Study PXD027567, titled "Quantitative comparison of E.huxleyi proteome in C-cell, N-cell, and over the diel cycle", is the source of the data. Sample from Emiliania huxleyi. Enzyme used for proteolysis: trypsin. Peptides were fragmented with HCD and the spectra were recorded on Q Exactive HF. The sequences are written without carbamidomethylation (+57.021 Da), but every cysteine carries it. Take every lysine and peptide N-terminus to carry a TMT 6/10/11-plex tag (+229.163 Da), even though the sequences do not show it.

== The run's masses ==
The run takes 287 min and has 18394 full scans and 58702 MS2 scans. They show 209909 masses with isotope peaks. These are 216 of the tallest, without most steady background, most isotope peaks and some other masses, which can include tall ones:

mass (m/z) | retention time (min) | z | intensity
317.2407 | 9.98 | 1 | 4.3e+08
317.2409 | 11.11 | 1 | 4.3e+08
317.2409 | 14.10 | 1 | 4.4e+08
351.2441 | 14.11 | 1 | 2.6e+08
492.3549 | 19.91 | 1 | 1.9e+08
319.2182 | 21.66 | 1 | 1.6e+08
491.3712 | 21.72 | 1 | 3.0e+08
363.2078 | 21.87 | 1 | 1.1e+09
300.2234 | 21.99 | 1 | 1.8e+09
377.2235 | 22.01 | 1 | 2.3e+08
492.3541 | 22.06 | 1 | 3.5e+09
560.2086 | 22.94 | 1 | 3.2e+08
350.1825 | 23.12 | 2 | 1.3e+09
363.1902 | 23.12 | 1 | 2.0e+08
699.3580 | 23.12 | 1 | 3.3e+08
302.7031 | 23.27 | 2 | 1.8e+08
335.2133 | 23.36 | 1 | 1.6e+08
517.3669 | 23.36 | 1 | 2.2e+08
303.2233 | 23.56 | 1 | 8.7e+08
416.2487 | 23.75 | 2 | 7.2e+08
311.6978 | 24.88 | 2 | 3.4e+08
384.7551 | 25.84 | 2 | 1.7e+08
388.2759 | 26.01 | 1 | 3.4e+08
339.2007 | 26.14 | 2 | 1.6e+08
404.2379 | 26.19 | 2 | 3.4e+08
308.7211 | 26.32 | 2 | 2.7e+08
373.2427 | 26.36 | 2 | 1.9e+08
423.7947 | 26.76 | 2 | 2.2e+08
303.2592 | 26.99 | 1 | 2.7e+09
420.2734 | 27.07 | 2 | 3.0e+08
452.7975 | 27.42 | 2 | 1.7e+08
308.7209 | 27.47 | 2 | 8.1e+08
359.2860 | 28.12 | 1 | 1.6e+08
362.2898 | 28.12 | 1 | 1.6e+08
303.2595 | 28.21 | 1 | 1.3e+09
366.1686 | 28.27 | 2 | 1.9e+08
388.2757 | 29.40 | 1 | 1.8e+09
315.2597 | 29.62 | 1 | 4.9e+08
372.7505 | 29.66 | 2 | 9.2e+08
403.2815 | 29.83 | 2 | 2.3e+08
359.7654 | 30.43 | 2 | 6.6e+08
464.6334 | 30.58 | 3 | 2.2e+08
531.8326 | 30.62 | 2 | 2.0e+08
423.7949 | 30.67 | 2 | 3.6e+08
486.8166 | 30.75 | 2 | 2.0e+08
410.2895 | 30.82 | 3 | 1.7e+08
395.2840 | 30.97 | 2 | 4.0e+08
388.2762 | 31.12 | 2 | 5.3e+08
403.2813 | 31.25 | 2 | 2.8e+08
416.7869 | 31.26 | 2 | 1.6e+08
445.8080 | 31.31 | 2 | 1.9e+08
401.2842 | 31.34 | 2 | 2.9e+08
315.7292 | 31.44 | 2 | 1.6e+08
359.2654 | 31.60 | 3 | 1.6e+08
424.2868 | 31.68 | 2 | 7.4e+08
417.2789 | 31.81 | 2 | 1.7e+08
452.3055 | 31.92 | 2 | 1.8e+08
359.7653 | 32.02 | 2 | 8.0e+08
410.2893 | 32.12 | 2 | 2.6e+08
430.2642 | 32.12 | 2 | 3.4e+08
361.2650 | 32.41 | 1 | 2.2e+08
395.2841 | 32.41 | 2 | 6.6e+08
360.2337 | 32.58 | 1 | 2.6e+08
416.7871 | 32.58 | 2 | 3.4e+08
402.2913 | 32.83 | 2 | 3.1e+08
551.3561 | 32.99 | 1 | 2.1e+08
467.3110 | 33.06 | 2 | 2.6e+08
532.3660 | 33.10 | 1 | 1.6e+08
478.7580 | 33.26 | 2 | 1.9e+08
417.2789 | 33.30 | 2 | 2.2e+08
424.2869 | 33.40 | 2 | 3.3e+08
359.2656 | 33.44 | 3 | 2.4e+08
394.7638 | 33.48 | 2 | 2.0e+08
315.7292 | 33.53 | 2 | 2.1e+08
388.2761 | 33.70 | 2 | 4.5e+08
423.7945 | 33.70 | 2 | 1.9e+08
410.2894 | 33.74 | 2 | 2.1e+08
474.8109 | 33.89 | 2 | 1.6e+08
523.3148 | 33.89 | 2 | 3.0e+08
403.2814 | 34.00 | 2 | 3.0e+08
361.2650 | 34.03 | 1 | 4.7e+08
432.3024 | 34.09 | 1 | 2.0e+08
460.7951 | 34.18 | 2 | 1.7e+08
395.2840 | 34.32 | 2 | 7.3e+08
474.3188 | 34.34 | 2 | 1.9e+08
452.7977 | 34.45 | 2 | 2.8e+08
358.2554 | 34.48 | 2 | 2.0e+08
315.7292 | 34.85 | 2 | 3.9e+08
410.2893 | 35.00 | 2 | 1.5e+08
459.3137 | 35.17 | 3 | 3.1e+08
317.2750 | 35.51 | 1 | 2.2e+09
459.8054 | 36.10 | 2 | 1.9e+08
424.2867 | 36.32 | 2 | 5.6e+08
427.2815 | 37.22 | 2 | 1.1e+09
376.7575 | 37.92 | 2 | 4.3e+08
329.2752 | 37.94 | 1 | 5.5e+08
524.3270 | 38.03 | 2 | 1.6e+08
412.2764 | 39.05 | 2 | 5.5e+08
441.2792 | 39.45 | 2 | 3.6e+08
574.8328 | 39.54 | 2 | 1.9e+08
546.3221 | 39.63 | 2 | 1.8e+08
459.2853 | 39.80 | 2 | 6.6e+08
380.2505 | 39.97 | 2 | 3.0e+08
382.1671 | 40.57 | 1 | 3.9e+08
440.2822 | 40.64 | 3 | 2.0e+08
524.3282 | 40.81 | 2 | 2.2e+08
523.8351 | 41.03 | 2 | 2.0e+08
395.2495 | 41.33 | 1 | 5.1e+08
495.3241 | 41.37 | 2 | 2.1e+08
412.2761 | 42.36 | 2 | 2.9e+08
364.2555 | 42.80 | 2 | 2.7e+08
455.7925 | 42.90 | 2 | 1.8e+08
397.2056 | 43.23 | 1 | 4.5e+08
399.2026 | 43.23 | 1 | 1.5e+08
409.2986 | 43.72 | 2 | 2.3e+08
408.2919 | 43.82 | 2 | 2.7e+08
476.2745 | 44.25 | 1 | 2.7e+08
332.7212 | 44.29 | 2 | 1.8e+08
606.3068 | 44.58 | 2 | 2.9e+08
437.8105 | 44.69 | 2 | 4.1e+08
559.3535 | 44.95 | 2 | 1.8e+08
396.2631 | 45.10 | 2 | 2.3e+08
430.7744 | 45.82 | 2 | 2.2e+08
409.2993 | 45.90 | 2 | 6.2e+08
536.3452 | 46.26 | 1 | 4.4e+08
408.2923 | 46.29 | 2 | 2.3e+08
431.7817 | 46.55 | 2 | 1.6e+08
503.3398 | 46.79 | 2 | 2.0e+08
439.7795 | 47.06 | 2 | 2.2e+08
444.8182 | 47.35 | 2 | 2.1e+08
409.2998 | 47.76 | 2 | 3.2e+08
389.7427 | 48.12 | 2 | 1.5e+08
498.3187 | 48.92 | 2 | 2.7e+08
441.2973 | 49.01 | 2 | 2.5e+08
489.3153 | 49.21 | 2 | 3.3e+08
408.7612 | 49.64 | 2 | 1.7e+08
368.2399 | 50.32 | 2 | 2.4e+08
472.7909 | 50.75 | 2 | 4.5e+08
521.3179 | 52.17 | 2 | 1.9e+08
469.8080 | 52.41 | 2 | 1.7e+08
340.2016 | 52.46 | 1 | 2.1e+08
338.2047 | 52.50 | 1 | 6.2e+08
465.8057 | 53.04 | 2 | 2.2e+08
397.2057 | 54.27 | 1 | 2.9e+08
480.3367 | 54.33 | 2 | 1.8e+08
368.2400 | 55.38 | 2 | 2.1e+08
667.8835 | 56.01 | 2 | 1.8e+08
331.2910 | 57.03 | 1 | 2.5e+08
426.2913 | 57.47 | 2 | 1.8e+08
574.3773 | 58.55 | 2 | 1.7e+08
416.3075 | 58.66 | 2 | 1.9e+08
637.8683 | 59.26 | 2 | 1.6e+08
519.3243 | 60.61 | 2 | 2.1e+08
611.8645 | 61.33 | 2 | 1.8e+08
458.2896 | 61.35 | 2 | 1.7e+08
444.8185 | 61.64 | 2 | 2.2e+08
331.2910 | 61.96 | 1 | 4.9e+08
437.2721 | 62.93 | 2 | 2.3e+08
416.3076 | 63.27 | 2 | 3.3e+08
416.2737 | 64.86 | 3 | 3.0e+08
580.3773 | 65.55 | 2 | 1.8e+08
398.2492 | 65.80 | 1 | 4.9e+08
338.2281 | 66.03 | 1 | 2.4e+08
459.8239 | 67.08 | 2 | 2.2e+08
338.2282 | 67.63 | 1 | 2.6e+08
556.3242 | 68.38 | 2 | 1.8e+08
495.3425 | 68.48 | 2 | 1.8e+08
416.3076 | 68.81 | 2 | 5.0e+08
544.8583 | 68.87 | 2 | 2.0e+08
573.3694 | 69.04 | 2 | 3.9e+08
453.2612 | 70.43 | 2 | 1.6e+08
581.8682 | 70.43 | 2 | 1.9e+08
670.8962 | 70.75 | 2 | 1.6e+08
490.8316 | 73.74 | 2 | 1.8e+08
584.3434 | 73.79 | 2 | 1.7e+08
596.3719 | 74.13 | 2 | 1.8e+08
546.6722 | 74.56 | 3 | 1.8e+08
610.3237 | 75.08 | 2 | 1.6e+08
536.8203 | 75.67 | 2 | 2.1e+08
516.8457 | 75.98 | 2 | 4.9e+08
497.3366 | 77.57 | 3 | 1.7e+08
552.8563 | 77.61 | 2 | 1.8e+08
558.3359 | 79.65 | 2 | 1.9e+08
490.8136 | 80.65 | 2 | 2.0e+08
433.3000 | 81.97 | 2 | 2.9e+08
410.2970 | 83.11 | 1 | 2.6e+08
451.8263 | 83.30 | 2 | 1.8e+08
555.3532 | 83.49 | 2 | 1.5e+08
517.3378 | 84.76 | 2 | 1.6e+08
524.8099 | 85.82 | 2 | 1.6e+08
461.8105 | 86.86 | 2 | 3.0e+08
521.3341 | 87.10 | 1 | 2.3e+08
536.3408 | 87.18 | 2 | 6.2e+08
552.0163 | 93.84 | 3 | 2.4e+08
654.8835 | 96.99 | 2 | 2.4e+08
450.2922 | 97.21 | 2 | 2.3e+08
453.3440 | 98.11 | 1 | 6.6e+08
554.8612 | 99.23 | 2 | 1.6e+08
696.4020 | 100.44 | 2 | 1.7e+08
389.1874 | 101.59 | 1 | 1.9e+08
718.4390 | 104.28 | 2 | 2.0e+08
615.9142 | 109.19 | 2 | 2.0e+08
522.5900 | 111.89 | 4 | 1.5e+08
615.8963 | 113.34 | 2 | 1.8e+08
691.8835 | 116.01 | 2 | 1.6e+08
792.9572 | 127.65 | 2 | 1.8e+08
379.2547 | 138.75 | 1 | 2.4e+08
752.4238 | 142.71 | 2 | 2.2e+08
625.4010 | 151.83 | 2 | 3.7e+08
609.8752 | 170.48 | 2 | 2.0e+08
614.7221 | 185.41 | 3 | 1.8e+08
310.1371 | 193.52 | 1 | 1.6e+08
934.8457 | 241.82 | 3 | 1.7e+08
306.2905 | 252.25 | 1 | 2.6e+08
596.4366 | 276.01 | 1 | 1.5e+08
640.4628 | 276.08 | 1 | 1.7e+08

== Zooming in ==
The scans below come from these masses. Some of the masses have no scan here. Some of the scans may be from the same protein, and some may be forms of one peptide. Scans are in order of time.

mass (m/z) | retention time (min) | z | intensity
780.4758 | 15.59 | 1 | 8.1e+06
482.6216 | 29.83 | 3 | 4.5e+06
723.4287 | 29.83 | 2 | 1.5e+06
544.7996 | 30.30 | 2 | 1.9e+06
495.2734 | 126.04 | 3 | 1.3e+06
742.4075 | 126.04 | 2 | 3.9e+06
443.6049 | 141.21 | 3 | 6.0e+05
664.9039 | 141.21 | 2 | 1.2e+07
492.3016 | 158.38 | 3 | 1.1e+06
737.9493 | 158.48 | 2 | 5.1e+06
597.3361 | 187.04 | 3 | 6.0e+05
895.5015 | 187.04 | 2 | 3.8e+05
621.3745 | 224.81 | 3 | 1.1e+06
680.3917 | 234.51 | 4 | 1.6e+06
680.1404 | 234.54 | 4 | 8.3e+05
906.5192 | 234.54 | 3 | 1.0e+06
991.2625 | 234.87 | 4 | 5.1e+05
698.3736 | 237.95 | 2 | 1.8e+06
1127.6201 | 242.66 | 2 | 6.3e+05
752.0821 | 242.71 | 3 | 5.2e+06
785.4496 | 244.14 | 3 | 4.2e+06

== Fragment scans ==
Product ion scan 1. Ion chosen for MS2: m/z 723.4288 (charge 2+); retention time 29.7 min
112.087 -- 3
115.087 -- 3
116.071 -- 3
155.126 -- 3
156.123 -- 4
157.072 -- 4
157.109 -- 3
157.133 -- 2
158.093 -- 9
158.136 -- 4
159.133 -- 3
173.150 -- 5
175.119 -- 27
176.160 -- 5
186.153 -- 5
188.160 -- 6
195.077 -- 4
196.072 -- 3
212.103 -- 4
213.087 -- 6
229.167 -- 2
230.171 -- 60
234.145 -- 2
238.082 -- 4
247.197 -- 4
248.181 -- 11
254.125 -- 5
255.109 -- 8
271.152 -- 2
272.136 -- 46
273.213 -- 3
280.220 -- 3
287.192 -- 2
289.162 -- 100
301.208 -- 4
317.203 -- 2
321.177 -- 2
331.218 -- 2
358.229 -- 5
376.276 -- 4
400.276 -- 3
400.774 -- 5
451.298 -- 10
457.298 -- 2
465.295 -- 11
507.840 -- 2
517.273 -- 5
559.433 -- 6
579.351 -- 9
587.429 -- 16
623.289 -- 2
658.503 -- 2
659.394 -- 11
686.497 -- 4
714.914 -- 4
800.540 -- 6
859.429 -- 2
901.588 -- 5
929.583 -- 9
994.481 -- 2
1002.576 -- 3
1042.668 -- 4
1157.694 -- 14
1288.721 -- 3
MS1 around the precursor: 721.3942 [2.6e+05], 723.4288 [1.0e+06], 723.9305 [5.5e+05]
Assigned peaks: 175.12 [y1]; 289.16 [y2]; 517.27 [y4]; 859.43 [y7]; 587.43 [b1]; 686.50 [b2]; 800.54 [b3]; 929.58 [b4]; 465.30 [b4++]; 1042.67 [b5]; 1157.69 [b6]; 579.35 [b6++]; 157.11 [y1-H2O]; 158.09 [y1-NH3]; 271.15 [y2-H2O]; 272.14 [y2-NH3]; 559.43 [a1]; 658.50 [a2]; 901.59 [a4]; 714.91 [precursor-NH3++]; 112.09 [immonium R-NH3]; 230.17 [intact tag]
Suggested sequence: KVNEIDNR
Confidence: 99%
Other contenders: none

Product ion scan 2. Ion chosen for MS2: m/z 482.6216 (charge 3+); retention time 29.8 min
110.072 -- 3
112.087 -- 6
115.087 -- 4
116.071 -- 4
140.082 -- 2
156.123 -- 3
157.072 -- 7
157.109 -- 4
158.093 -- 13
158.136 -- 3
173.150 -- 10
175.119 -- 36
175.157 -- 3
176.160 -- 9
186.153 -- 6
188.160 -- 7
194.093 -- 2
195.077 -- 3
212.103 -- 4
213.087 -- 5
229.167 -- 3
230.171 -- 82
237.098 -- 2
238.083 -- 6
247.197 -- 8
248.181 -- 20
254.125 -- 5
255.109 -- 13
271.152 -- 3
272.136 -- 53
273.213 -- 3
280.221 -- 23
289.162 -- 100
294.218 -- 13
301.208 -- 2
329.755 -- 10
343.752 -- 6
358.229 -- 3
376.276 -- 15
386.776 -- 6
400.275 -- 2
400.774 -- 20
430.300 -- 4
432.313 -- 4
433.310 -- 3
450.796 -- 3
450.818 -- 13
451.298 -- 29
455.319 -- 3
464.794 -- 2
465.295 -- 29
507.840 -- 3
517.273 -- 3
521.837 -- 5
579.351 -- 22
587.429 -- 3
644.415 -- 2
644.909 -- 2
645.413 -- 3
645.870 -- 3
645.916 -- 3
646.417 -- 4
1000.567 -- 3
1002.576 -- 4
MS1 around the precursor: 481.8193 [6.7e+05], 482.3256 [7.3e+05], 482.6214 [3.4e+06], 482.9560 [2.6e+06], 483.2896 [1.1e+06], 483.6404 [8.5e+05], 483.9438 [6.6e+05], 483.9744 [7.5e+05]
The same neutral mass as scan 1, at another charge and at about the same time. The peaks in common include that scan's b1, b4++, b6++, y1, y2 and y4.
Assigned peaks: 175.12 [y1]; 289.16 [y2]; 517.27 [y4]; 254.13 [y6+++]; 587.43 [b1]; 294.22 [b1++]; 343.75 [b2++]; 400.77 [b3++]; 465.30 [b4++]; 521.84 [b5++]; 579.35 [b6++]; 157.11 [y1-H2O]; 158.09 [y1-NH3]; 271.15 [y2-H2O]; 272.14 [y2-NH3]; 112.09 [immonium R-NH3]; 230.17 [intact tag]
Suggested sequence: KVNEIDNR
Confidence: 99%
Other contenders: none

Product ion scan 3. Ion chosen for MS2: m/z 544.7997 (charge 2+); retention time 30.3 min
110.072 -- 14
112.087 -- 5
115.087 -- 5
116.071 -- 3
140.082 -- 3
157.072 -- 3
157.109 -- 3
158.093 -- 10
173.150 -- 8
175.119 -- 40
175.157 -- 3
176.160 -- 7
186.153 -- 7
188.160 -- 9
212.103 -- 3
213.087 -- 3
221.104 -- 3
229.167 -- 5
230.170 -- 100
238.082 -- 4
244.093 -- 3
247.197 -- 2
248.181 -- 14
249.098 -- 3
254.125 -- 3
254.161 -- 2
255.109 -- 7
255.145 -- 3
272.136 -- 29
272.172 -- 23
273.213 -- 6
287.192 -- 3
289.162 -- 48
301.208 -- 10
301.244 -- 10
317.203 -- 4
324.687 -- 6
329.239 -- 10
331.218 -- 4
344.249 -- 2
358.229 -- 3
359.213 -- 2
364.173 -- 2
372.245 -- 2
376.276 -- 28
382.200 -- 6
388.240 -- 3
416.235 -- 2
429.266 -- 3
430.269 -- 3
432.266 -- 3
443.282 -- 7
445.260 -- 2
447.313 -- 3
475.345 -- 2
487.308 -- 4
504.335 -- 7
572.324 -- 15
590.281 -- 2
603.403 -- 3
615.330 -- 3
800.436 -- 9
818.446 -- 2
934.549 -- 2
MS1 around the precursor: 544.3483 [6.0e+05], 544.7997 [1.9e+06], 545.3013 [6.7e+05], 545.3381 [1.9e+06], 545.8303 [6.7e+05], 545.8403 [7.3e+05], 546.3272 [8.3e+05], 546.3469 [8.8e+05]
Assigned peaks: 175.12 [y1]; 289.16 [y2]; 329.24 [b1]; 443.28 [b2]; 572.32 [b3]; 800.44 [b5]; 157.11 [y1-H2O]; 158.09 [y1-NH3]; 272.14 [y2-NH3]; 301.24 [a1]; 112.09 [immonium R-NH3]; 230.17 [intact tag]
Suggested sequence: VNEIDNR
Confidence: 25%
Other contenders: none

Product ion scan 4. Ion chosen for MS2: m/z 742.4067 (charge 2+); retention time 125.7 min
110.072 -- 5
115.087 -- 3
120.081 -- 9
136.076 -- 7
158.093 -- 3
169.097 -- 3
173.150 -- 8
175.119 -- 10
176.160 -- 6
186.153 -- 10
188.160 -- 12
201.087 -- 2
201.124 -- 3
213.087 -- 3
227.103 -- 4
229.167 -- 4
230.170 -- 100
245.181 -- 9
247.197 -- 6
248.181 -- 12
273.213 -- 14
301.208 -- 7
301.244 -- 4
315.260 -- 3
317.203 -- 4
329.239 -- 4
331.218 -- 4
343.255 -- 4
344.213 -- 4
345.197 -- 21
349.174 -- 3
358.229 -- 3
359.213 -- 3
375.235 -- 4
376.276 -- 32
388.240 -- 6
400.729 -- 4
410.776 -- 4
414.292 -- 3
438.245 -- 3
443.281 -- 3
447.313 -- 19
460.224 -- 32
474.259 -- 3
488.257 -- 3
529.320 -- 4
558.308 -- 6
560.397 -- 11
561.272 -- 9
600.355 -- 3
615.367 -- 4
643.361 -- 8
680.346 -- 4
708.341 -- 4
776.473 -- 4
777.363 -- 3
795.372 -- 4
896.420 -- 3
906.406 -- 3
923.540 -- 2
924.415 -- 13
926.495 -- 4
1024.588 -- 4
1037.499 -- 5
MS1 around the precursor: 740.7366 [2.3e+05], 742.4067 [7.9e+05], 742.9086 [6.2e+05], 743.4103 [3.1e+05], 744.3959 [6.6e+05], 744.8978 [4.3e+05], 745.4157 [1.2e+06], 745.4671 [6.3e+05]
Assigned peaks: 376.28 [y1]; 447.31 [y2]; 560.40 [y3]; 776.47 [y5]; 923.54 [y6]; 1024.59 [y7]; 345.20 [b1]; 460.22 [b2]; 561.27 [b3]; 708.34 [b4]; 795.37 [b5]; 924.42 [b6]; 1037.50 [b7]; 777.36 [b5-H2O]; 906.41 [b6-H2O]; 317.20 [a1]; 680.35 [a4]; 896.42 [a6]; 120.08 [immonium F]; 230.17 [intact tag]
Suggested sequence: DDTFSELAK
Confidence: 99%
Other contenders: none

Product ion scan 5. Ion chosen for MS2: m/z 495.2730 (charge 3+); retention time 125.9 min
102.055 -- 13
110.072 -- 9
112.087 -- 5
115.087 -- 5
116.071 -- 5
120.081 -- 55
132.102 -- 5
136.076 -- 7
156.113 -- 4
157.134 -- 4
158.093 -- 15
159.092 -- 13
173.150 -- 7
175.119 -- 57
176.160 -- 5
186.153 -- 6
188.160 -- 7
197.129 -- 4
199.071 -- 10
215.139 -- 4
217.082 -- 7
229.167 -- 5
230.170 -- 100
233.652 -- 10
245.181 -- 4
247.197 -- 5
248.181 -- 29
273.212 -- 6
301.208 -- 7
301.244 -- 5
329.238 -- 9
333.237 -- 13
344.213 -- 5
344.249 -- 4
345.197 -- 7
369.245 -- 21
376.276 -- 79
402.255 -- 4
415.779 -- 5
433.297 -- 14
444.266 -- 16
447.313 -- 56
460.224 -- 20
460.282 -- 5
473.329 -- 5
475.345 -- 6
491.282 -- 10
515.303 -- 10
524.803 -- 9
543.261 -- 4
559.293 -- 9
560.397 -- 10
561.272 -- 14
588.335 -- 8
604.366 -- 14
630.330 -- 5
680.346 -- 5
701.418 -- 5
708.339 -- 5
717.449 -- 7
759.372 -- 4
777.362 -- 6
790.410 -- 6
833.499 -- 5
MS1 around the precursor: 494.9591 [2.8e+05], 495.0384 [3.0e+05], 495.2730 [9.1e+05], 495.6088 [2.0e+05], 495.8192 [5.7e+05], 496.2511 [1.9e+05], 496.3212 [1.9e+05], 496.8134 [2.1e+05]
Same neutral mass as scan 4, at another charge and at about the same time. Shared peaks include that scan's b1, b2, b3, b4, y1, y2 and y3.
Assigned peaks: 376.28 [y1]; 447.31 [y2]; 560.40 [y3]; 345.20 [b1]; 460.22 [b2]; 561.27 [b3]; 708.34 [b4]; 543.26 [b3-H2O]; 777.36 [b5-H2O]; 680.35 [a4]; 102.06 [immonium E]; 120.08 [immonium F]; 230.17 [intact tag]
Suggested sequence: DDTFSELAK
Confidence: 99%
Other contenders: none

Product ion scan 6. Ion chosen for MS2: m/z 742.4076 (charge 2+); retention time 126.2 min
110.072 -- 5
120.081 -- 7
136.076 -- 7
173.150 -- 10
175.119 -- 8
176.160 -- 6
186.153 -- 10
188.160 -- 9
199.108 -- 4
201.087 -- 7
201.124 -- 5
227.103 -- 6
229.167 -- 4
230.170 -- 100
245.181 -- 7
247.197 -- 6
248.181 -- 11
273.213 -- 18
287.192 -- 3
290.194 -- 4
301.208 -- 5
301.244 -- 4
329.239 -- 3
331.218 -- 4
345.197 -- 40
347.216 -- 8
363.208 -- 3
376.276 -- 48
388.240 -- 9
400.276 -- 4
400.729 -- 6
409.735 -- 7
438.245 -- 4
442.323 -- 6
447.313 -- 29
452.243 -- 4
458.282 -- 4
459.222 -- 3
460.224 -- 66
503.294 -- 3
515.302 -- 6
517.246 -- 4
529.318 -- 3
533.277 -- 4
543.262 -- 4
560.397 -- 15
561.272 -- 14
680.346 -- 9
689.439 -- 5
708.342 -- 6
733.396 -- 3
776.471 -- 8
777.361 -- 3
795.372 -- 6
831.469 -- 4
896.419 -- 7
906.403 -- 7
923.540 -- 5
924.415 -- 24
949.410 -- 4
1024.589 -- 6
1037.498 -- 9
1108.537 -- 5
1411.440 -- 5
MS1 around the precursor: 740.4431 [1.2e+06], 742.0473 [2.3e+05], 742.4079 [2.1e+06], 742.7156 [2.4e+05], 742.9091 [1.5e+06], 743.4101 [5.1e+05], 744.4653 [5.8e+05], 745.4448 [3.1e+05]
The same precursor as scan 4. Shared peaks include that scan's b6, b7, y1, y2, y3, y5, y6 and y7.
Assigned peaks: 376.28 [y1]; 447.31 [y2]; 560.40 [y3]; 689.44 [y4]; 776.47 [y5]; 923.54 [y6]; 1024.59 [y7]; 345.20 [b1]; 460.22 [b2]; 561.27 [b3]; 708.34 [b4]; 795.37 [b5]; 924.42 [b6]; 1037.50 [b7]; 1108.54 [b8]; 543.26 [b3-H2O]; 777.36 [b5-H2O]; 906.40 [b6-H2O]; 533.28 [a3]; 680.35 [a4]; 896.42 [a6]; 733.40 [precursor-H2O++]; 120.08 [immonium F]; 230.17 [intact tag]
Suggested sequence: DDTFSELAK
Confidence: 99%
Other contenders: none

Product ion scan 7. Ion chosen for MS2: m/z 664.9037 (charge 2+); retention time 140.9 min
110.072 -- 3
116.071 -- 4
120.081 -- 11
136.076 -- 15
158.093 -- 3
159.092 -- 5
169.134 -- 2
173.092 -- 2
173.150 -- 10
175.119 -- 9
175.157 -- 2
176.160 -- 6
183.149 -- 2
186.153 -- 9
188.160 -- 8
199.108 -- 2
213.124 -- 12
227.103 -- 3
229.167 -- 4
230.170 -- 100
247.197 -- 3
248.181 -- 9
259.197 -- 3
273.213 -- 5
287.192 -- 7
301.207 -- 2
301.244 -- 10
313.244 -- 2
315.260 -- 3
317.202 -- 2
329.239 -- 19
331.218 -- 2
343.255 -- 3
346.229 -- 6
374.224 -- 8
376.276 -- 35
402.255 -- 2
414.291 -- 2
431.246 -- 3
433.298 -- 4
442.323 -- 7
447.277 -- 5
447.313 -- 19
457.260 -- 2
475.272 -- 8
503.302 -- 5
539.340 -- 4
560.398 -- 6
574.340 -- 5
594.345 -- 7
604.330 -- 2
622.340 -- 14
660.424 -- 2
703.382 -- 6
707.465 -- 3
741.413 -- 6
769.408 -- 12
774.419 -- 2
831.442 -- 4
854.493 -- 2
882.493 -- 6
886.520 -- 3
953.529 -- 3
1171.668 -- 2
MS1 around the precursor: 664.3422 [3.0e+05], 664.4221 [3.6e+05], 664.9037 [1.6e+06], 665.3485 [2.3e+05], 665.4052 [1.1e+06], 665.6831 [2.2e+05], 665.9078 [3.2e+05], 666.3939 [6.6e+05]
Assigned peaks: 376.28 [y1]; 447.31 [y2]; 560.40 [y3]; 707.47 [y4]; 287.19 [b1]; 374.22 [b2]; 475.27 [b3]; 622.34 [b4]; 769.41 [b5]; 882.49 [b6]; 953.53 [b7]; 457.26 [b3-H2O]; 604.33 [b4-H2O]; 259.20 [a1]; 346.23 [a2]; 447.28 [a3]; 594.35 [a4]; 741.41 [a5]; 854.49 [a6]; 120.08 [immonium F]; 230.17 [intact tag]
Suggested sequence: GSTFFIAK
Confidence: 99%
Other contenders: none

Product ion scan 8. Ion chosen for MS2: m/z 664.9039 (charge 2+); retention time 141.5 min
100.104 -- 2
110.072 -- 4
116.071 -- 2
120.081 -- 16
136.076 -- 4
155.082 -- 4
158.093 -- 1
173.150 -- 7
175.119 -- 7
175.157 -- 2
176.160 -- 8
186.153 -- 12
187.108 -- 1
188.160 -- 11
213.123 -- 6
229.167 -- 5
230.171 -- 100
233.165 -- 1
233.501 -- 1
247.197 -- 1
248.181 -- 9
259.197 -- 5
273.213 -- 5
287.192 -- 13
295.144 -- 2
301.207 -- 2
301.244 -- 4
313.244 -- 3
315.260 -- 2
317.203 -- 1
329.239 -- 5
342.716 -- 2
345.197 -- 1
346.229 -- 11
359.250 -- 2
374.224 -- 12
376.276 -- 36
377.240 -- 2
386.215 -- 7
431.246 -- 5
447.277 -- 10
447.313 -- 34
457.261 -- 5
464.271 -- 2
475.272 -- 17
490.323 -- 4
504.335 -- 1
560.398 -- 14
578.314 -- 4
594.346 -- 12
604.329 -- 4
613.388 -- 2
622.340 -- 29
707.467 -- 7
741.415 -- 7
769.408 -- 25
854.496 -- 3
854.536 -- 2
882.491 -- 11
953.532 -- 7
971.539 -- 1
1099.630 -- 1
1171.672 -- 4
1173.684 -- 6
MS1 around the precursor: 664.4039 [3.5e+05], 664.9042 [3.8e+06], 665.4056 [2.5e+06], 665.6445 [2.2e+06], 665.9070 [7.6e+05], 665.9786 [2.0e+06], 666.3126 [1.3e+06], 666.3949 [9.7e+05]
Same precursor as scan 7. Shared peaks include scan 7's b4, b5, b6, b7, y1, y2, y3 and y4.
Assigned peaks: 376.28 [y1]; 447.31 [y2]; 560.40 [y3]; 707.47 [y4]; 854.54 [y5]; 287.19 [b1]; 374.22 [b2]; 475.27 [b3]; 622.34 [b4]; 769.41 [b5]; 882.49 [b6]; 953.53 [b7]; 359.25 [y1-NH3]; 457.26 [b3-H2O]; 604.33 [b4-H2O]; 259.20 [a1]; 346.23 [a2]; 447.28 [a3]; 594.35 [a4]; 741.42 [a5]; 854.50 [a6]; 295.14 [int FF]; 120.08 [immonium F]; 230.17 [intact tag]
Suggested sequence: GSTFFIAK
Confidence: 99%
Other contenders: none

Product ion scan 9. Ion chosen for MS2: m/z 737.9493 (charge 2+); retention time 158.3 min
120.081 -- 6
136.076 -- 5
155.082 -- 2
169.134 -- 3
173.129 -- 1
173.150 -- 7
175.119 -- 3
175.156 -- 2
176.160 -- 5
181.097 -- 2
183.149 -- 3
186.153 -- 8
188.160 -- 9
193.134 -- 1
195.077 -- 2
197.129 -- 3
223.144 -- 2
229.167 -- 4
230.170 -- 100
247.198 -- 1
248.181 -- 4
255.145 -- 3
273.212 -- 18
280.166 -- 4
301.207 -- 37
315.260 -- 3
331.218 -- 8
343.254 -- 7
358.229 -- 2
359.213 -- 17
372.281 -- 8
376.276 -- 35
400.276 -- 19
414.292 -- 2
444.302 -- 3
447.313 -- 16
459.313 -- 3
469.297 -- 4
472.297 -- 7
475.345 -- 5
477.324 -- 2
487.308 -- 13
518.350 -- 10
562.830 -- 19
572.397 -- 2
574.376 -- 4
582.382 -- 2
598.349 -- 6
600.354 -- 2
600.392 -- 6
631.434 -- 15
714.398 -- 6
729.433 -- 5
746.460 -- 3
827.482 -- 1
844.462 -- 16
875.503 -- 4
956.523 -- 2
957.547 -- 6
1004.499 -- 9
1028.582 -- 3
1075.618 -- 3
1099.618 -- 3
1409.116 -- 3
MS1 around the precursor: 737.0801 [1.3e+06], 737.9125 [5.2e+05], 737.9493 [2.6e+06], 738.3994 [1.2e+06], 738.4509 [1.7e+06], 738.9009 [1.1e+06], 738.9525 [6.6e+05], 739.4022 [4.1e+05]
Assigned peaks: 376.28 [y1]; 447.31 [y2]; 518.35 [y3]; 631.43 [y4]; 746.46 [y5]; 875.50 [y6]; 1075.62 [y8]; 301.21 [b1]; 400.28 [b2]; 487.31 [b3]; 600.39 [b4]; 729.43 [b5]; 844.46 [b6]; 957.55 [b7]; 1028.58 [b8]; 1099.62 [b9]; 469.30 [b3-H2O]; 582.38 [b4-H2O]; 273.21 [a1]; 372.28 [a2]; 459.31 [a3]; 572.40 [a4]; 230.17 [intact tag]
Suggested sequence: AVSLEDLAAK
Confidence: 99%
Other contenders: none

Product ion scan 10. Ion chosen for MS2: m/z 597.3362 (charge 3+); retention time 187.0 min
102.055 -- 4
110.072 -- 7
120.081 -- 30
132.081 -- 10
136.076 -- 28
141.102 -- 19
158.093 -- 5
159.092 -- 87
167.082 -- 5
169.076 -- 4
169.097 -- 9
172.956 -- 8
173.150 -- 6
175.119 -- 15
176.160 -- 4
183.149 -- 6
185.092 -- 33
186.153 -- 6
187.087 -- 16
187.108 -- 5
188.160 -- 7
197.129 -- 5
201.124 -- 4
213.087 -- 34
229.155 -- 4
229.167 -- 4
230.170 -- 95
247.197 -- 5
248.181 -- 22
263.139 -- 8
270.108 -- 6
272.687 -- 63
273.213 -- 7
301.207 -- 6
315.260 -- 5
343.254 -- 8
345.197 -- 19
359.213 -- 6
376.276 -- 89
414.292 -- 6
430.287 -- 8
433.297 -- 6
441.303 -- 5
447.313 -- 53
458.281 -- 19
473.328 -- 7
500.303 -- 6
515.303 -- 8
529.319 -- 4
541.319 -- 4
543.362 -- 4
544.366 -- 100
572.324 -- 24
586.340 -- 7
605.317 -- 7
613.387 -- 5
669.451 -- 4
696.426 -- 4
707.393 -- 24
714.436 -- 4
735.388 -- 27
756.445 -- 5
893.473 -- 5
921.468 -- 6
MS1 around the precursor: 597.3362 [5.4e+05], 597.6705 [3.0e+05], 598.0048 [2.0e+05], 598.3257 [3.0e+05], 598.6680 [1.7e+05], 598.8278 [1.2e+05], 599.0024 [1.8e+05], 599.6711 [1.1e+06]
Assigned peaks: 376.28 [y1]; 447.31 [y2]; 544.37 [y3]; 272.69 [y3++]; 756.45 [y5]; 345.20 [b1]; 458.28 [b2]; 515.30 [b3]; 572.32 [b4]; 735.39 [b5]; 921.47 [b6]; 430.29 [a2]; 707.39 [a5]; 893.47 [a6]; 141.10 [int PA-CO]; 169.10 [int PA]; 185.09 [int PD-CO]; 213.09 [int PD]; 136.08 [immonium Y]; 159.09 [immonium W]; 230.17 [intact tag]
Suggested sequence: DIGGYWLPDPAK
Confidence: 99%
Other contenders: none

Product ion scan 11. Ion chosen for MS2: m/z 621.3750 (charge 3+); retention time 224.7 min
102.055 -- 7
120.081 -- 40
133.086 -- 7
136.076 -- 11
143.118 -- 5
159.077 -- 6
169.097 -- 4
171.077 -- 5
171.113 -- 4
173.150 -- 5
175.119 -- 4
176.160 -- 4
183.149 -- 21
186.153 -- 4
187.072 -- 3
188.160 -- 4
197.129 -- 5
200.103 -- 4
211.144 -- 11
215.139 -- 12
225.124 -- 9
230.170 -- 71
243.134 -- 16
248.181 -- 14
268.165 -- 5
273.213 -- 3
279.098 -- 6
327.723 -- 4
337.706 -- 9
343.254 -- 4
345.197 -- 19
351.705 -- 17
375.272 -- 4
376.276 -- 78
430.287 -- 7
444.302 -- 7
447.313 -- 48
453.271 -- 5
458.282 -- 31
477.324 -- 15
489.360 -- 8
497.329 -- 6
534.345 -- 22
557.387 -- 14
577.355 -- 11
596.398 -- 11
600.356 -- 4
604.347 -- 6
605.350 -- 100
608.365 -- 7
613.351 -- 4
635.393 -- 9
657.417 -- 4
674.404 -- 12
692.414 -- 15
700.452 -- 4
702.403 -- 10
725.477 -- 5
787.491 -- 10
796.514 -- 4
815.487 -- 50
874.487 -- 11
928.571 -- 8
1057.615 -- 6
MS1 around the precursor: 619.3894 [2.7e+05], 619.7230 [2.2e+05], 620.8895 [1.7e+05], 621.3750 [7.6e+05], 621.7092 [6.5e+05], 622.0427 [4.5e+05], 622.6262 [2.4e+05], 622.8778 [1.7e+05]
Assigned peaks: 376.28 [y1]; 447.31 [y2]; 534.35 [y3]; 635.39 [y4]; 692.41 [y5]; 345.20 [b1]; 458.28 [b2]; 605.35 [b3]; 702.40 [b4]; 815.49 [b5]; 928.57 [b6]; 1057.62 [b7]; 674.40 [y5-H2O]; 337.71 [y5-H2O++]; 787.49 [y6-H2O]; 430.29 [a2]; 577.36 [a3]; 143.12 [int LG-CO]; 159.08 [int GT]; 171.11 [int LG]; 183.15 [int PI-CO]; 211.14 [int PI]; 215.14 [int IE-CO]; 225.12 [int IE-H2O]; 243.13 [int IE]; 453.27 [int PIIE]; 102.06 [immonium E]; 120.08 [immonium F]; 230.17 [intact tag]
Suggested sequence: DLFPIIELGTSAK
Confidence: 70%
Other contenders: DLFPILELGTSAK, probability 25%
The sequence fits with Ile and with Leu.

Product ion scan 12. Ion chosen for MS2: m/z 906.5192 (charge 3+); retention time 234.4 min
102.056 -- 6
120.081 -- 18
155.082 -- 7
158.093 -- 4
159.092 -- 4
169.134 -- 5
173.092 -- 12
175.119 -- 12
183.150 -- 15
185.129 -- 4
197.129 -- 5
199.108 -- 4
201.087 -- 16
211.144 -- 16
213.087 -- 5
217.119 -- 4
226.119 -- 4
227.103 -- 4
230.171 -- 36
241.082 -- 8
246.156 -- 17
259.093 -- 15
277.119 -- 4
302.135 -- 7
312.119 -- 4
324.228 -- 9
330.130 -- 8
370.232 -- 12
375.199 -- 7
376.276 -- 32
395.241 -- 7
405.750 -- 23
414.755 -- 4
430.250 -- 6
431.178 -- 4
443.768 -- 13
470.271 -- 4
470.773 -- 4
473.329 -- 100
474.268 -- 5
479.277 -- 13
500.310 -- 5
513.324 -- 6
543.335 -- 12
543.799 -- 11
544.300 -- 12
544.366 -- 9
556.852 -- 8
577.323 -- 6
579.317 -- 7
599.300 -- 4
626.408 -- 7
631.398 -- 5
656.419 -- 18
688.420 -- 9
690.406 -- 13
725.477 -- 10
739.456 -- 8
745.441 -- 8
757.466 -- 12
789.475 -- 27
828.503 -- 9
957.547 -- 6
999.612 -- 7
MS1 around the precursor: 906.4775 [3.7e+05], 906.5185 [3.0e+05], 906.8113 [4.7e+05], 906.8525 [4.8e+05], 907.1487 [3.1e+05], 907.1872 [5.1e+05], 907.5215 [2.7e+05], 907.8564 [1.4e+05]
Assigned peaks: 376.28 [y1]; 473.33 [y2]; 544.37 [y3]; 631.40 [y4]; 688.42 [y5]; 745.44 [y6]; 577.32 [b3]; 690.41 [b4]; 789.48 [b5]; 999.61 [b7]; 513.32 [b3-CH4SO]; 626.41 [b4-CH4SO]; 725.48 [b5-CH4SO]; 324.23 [int PLL]; 102.06 [immonium E]; 120.08 [immonium F]; 230.17 [intact tag]
Suggested sequence: M(+15.99)LSIVPLLAGGGLFETGAGGSAPK
Confidence: 90%
Other contenders: none

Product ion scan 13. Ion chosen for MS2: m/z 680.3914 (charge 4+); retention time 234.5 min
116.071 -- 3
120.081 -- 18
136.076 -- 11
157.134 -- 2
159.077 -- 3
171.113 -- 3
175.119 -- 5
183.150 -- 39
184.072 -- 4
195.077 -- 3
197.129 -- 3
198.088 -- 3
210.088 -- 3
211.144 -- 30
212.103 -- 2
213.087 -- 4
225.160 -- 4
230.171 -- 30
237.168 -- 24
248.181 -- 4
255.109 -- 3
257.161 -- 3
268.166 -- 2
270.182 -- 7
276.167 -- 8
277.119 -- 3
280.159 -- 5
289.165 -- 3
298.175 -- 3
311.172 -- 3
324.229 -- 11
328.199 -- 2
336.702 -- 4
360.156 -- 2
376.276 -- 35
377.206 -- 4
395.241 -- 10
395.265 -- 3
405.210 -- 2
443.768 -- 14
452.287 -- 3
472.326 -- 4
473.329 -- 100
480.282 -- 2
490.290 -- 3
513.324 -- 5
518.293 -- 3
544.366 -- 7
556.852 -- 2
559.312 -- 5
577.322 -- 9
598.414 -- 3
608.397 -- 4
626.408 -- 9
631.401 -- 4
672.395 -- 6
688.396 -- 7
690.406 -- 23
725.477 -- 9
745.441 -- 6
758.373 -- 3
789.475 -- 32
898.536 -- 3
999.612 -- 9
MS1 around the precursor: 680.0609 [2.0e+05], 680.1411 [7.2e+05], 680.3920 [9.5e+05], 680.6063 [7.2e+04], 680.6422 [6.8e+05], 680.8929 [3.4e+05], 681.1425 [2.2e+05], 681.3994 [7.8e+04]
Assigned peaks: 376.28 [y1]; 473.33 [y2]; 237.17 [y2++]; 544.37 [y3]; 631.40 [y4]; 745.44 [y6]; 377.21 [b1]; 490.29 [b2]; 577.32 [b3]; 690.41 [b4]; 789.48 [b5]; 999.61 [b7]; 513.32 [b3-CH4SO]; 559.31 [b3-H2O]; 626.41 [b4-CH4SO]; 672.40 [b4-H2O]; 725.48 [b5-CH4SO]; 159.08 [int TG]; 171.11 [int GL]; 183.15 [int PL-CO]; 197.13 [int VP]; 211.14 [int PL]; 277.12 [int FE]; 324.23 [int PLL]; 395.27 [int PLLA]; 452.29 [int PLLAG]; 120.08 [immonium F]; 230.17 [intact tag]
Suggested sequence: M(+15.99)LSIVPLLAGGGLFETGAGGSAPK picked at isotope +1
Confidence: 90%
Other contenders: none

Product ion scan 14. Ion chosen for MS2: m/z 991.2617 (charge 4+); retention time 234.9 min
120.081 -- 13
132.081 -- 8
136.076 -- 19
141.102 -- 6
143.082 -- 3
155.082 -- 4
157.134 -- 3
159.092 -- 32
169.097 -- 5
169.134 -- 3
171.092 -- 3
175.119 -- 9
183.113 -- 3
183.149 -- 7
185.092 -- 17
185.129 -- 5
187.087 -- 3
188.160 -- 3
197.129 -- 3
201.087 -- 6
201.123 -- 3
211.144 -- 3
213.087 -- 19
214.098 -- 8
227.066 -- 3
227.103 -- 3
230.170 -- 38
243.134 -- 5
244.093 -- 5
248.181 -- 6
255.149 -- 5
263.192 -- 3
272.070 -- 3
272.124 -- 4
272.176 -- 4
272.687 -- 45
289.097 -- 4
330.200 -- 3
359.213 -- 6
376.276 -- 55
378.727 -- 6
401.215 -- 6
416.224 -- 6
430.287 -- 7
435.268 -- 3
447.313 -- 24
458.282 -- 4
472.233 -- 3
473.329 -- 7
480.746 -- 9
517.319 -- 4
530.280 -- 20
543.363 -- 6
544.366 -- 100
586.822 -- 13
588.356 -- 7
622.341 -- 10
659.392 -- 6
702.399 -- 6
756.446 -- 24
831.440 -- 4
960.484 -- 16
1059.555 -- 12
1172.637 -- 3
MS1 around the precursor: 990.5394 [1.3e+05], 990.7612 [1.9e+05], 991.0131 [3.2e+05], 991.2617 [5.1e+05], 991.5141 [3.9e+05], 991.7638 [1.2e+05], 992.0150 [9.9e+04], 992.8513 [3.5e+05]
Assigned peaks: 376.28 [y1]; 447.31 [y2]; 544.37 [y3]; 272.69 [y3++]; 659.39 [y4]; 330.20 [y4++]; 756.45 [y5]; 378.73 [y5++]; 435.27 [y6++]; 430.29 [b2]; 517.32 [b3]; 588.36 [b4]; 702.40 [b5]; 831.44 [b6]; 960.48 [b7]; 1059.56 [b8]; 1172.64 [b9]; 141.10 [int PA-CO]; 143.08 [int AA]; 157.13 [int IA-CO]; 169.10 [int PA]; 183.11 [int LS-H2O]; 183.15 [int LP-CO]; 185.09 [int PD-CO]; 185.13 [int IA]; 201.09 [int AE]; 201.12 [int LS]; 211.14 [int LP]; 213.09 [int PD]; 243.13 [int EL]; 244.09 [int NE]; 272.12 [int AAE]; 289.10 [int CQ]; 136.08 [immonium Y]; 159.09 [immonium W]; 230.17 [intact tag]
Suggested sequence: SLSANEEVIAAELIECQGGAQDIGGYWLPDPAK picked at isotope +2
Confidence: 90%
Other contenders: none

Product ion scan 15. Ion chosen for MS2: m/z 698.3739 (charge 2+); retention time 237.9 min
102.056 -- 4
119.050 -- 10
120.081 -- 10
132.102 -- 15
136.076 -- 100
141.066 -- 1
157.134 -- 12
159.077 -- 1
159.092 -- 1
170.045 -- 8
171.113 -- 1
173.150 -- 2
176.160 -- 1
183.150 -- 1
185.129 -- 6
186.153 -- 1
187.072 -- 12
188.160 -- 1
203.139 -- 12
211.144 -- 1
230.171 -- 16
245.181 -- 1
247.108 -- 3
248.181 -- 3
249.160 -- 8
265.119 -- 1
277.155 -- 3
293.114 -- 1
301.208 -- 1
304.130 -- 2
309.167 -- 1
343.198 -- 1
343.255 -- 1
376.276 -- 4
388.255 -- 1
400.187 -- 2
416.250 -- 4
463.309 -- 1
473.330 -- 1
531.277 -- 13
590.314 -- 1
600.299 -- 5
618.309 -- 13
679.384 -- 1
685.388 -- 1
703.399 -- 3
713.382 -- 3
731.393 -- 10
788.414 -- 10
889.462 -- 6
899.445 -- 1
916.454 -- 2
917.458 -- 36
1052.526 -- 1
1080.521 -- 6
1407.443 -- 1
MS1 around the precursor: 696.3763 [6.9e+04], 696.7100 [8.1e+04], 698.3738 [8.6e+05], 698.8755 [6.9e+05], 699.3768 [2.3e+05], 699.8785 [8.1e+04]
Assigned peaks: 132.10 [y1]; 203.14 [y2]; 416.25 [b1]; 531.28 [b2]; 618.31 [b3]; 731.39 [b4]; 788.41 [b5]; 917.46 [b6]; 1080.52 [b7]; 185.13 [y2-H2O]; 600.30 [b3-H2O]; 713.38 [b4-H2O]; 899.45 [b6-H2O]; 388.26 [a1]; 590.31 [a3]; 703.40 [a4]; 889.46 [a6]; 1052.53 [a7]; 159.08 [int GE-CO]; 171.11 [int LG]; 187.07 [int GE]; 249.16 [int YL-CO]; 265.12 [int EY-CO]; 277.16 [int YL]; 293.11 [int EY]; 102.06 [immonium E]; 136.08 [immonium Y]; 159.09 [immonium W]; 230.17 [intact tag]
Suggested sequence: WDSLGEYLAL
Confidence: 99%
Other contenders: none

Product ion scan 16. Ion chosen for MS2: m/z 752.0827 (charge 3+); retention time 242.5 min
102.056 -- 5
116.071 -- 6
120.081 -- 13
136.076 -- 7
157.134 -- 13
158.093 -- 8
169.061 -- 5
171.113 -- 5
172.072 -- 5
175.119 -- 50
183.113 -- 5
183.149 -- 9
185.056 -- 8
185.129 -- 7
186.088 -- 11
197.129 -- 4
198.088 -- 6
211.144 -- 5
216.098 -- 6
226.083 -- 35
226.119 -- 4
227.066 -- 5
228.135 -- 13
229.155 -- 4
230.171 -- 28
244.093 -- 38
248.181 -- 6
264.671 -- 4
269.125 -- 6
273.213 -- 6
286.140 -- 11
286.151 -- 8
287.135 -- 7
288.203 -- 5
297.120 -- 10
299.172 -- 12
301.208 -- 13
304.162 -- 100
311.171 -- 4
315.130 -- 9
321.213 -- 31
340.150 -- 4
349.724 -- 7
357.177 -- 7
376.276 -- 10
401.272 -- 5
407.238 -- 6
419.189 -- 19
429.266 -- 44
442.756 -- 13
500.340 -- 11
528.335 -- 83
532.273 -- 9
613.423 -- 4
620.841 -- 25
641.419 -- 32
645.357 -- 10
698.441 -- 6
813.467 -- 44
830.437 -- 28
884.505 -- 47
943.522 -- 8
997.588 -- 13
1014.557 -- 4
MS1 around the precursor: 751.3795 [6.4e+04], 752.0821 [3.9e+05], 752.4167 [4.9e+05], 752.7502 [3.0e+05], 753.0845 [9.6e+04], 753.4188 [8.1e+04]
Assigned peaks: 175.12 [y1]; 304.16 [y2]; 419.19 [y3]; 532.27 [y4]; 645.36 [y5]; 830.44 [y7]; 943.52 [y8]; 1014.56 [y9]; 301.21 [b1]; 429.27 [b2]; 528.34 [b3]; 641.42 [b4]; 698.44 [b5]; 813.47 [b6]; 884.51 [b7]; 997.59 [b8]; 158.09 [y1-NH3]; 286.15 [y2-H2O]; 287.14 [y2-NH3]; 273.21 [a1]; 401.27 [a2]; 500.34 [a3]; 613.42 [a4]; 157.13 [int AL-CO]; 171.11 [int LG]; 185.13 [int AL]; 186.09 [int GQ]; 216.10 [int NE-CO]; 226.08 [int NE-H2O]; 228.14 [int QV]; 244.09 [int NE]; 286.14 [int LGD]; 297.12 [int NEA-H2O]; 299.17 [int ALN]; 315.13 [int NEA]; 357.18 [int LNE]; 102.06 [immonium E]; 230.17 [intact tag]
Suggested sequence: AQVLGDALNEAIGQLLDER
Confidence: 99%
Other contenders: none

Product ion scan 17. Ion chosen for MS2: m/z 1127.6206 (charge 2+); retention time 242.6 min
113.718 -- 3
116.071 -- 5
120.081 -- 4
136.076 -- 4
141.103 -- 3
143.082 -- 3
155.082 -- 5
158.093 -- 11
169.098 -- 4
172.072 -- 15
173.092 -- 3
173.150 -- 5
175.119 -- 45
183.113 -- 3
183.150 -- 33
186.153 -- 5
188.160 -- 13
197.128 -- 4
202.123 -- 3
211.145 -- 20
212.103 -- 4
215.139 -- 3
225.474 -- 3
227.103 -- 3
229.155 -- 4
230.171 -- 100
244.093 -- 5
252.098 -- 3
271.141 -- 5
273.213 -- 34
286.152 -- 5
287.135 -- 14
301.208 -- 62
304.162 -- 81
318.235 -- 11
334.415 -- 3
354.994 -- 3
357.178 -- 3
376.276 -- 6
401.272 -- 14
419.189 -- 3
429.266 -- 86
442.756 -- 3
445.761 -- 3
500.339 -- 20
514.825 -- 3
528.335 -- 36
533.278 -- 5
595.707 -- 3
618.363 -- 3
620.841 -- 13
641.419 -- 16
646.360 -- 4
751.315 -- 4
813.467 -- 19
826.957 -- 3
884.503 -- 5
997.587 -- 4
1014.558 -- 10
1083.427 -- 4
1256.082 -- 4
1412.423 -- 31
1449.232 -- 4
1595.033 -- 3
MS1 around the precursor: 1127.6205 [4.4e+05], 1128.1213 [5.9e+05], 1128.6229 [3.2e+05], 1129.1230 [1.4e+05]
Same neutral mass as scan 16, in a different charge state and at about the same time. Recurring here: scan 16's b4, b6, b7, b8, y1, y2, y3 and y9.
Assigned peaks: 175.12 [y1]; 304.16 [y2]; 419.19 [y3]; 1014.56 [y9]; 301.21 [b1]; 429.27 [b2]; 528.34 [b3]; 641.42 [b4]; 813.47 [b6]; 884.50 [b7]; 997.59 [b8]; 158.09 [y1-NH3]; 286.15 [y2-H2O]; 287.14 [y2-NH3]; 273.21 [a1]; 401.27 [a2]; 500.34 [a3]; 244.09 [int NE]; 357.18 [int LNE]; 230.17 [intact tag]
Suggested sequence: AQVLGDALNEAIGQLLDER
Confidence: 99%
Other contenders: none

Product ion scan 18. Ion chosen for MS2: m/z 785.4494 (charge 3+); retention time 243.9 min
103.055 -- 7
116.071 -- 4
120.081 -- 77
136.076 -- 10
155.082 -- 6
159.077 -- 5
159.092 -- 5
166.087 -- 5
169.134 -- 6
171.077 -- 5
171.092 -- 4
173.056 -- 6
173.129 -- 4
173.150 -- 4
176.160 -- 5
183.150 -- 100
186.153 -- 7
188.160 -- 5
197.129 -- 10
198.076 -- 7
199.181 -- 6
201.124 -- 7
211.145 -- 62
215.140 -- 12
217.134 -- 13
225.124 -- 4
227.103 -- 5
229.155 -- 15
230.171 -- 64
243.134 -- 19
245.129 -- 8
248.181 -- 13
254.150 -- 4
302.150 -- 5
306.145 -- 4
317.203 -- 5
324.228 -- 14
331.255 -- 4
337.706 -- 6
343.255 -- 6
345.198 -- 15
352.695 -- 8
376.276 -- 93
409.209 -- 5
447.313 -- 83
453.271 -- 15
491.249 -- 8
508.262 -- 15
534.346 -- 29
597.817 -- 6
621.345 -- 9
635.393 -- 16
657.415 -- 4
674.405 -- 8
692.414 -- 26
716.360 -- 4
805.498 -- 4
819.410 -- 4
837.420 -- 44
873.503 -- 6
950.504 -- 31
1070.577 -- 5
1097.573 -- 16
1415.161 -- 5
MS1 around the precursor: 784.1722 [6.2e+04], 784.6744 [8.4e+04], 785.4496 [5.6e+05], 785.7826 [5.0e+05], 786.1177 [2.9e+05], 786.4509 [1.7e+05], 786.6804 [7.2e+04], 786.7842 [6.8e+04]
Assigned peaks: 376.28 [y1]; 447.31 [y2]; 534.35 [y3]; 635.39 [y4]; 692.41 [y5]; 805.50 [y6]; 345.20 [b1]; 508.26 [b2]; 621.35 [b3]; 837.42 [b5]; 950.50 [b6]; 1097.57 [b7]; 674.41 [y5-H2O]; 337.71 [y5-H2O++]; 819.41 [b5-H2O]; 317.20 [a1]; 159.08 [int GT]; 183.15 [int PI-CO]; 197.13 [int LT-H2O]; 211.15 [int PI]; 215.14 [int LT]; 217.13 [int FP-CO]; 225.12 [int IE-H2O]; 243.13 [int IE]; 245.13 [int FP]; 324.23 [int PII]; 453.27 [int PIIE]; 120.08 [immonium F]; 136.08 [immonium Y]; 230.17 [intact tag]
Suggested sequence: DYLTDLFPIIELGTSAK
Confidence: 65%
Other contenders: DYLTDLFPILELGTSAK, probability 35%
The sequence fits with Ile and with Leu.

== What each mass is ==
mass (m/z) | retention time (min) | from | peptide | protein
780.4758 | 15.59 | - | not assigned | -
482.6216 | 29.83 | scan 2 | KVNEIDNR | IDH1
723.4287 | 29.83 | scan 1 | KVNEIDNR | IDH1
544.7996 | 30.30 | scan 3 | VNEIDNR (only a guess) | IDH1, if the peptide is right
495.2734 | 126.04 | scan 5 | DDTFSELAK | IDH1
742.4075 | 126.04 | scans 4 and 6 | DDTFSELAK | IDH1
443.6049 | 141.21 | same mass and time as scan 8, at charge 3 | GSTFFIAK | IDH1
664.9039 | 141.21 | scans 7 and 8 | GSTFFIAK | IDH1
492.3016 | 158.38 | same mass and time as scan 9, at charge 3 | AVSLEDLAAK | IDH1
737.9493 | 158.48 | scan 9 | AVSLEDLAAK | IDH1
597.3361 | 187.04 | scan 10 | DIGGYWLPDPAK | IDH1
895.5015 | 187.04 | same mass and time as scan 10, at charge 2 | DIGGYWLPDPAK | IDH1
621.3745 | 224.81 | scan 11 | DLFPIIELGTSAK (I or L uncertain) | IDH1
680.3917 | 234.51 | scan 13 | M(+15.99)LSIVPLLAGGGLFETGAGGSAPK picked at isotope +1 | IDH1
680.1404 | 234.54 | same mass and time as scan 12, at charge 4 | M(+15.99)LSIVPLLAGGGLFETGAGGSAPK | IDH1
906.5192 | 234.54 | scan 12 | M(+15.99)LSIVPLLAGGGLFETGAGGSAPK | IDH1
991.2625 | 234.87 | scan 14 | SLSANEEVIAAELIECQGGAQDIGGYWLPDPAK picked at isotope +2 | IDH1
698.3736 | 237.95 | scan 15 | WDSLGEYLAL | IDH1
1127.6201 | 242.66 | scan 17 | AQVLGDALNEAIGQLLDER | IDH1
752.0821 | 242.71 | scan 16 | AQVLGDALNEAIGQLLDER | IDH1
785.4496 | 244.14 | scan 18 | DYLTDLFPIIELGTSAK (I or L uncertain) | IDH1

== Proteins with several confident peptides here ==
- Scans 1, 2, 4, 5, 6, 7, 8, 9, 10, 11, 12, 13, 14, 15, 16, 17 and 18: 11 peptides of Isocitrate dehydrogenase, NADP-dependent (IDH1, R1CPY1). These scans cover residues 583-623, 636-655, 660-678, 684-699 and 709-750 of its 767 residues. Scan 3 may belong here too.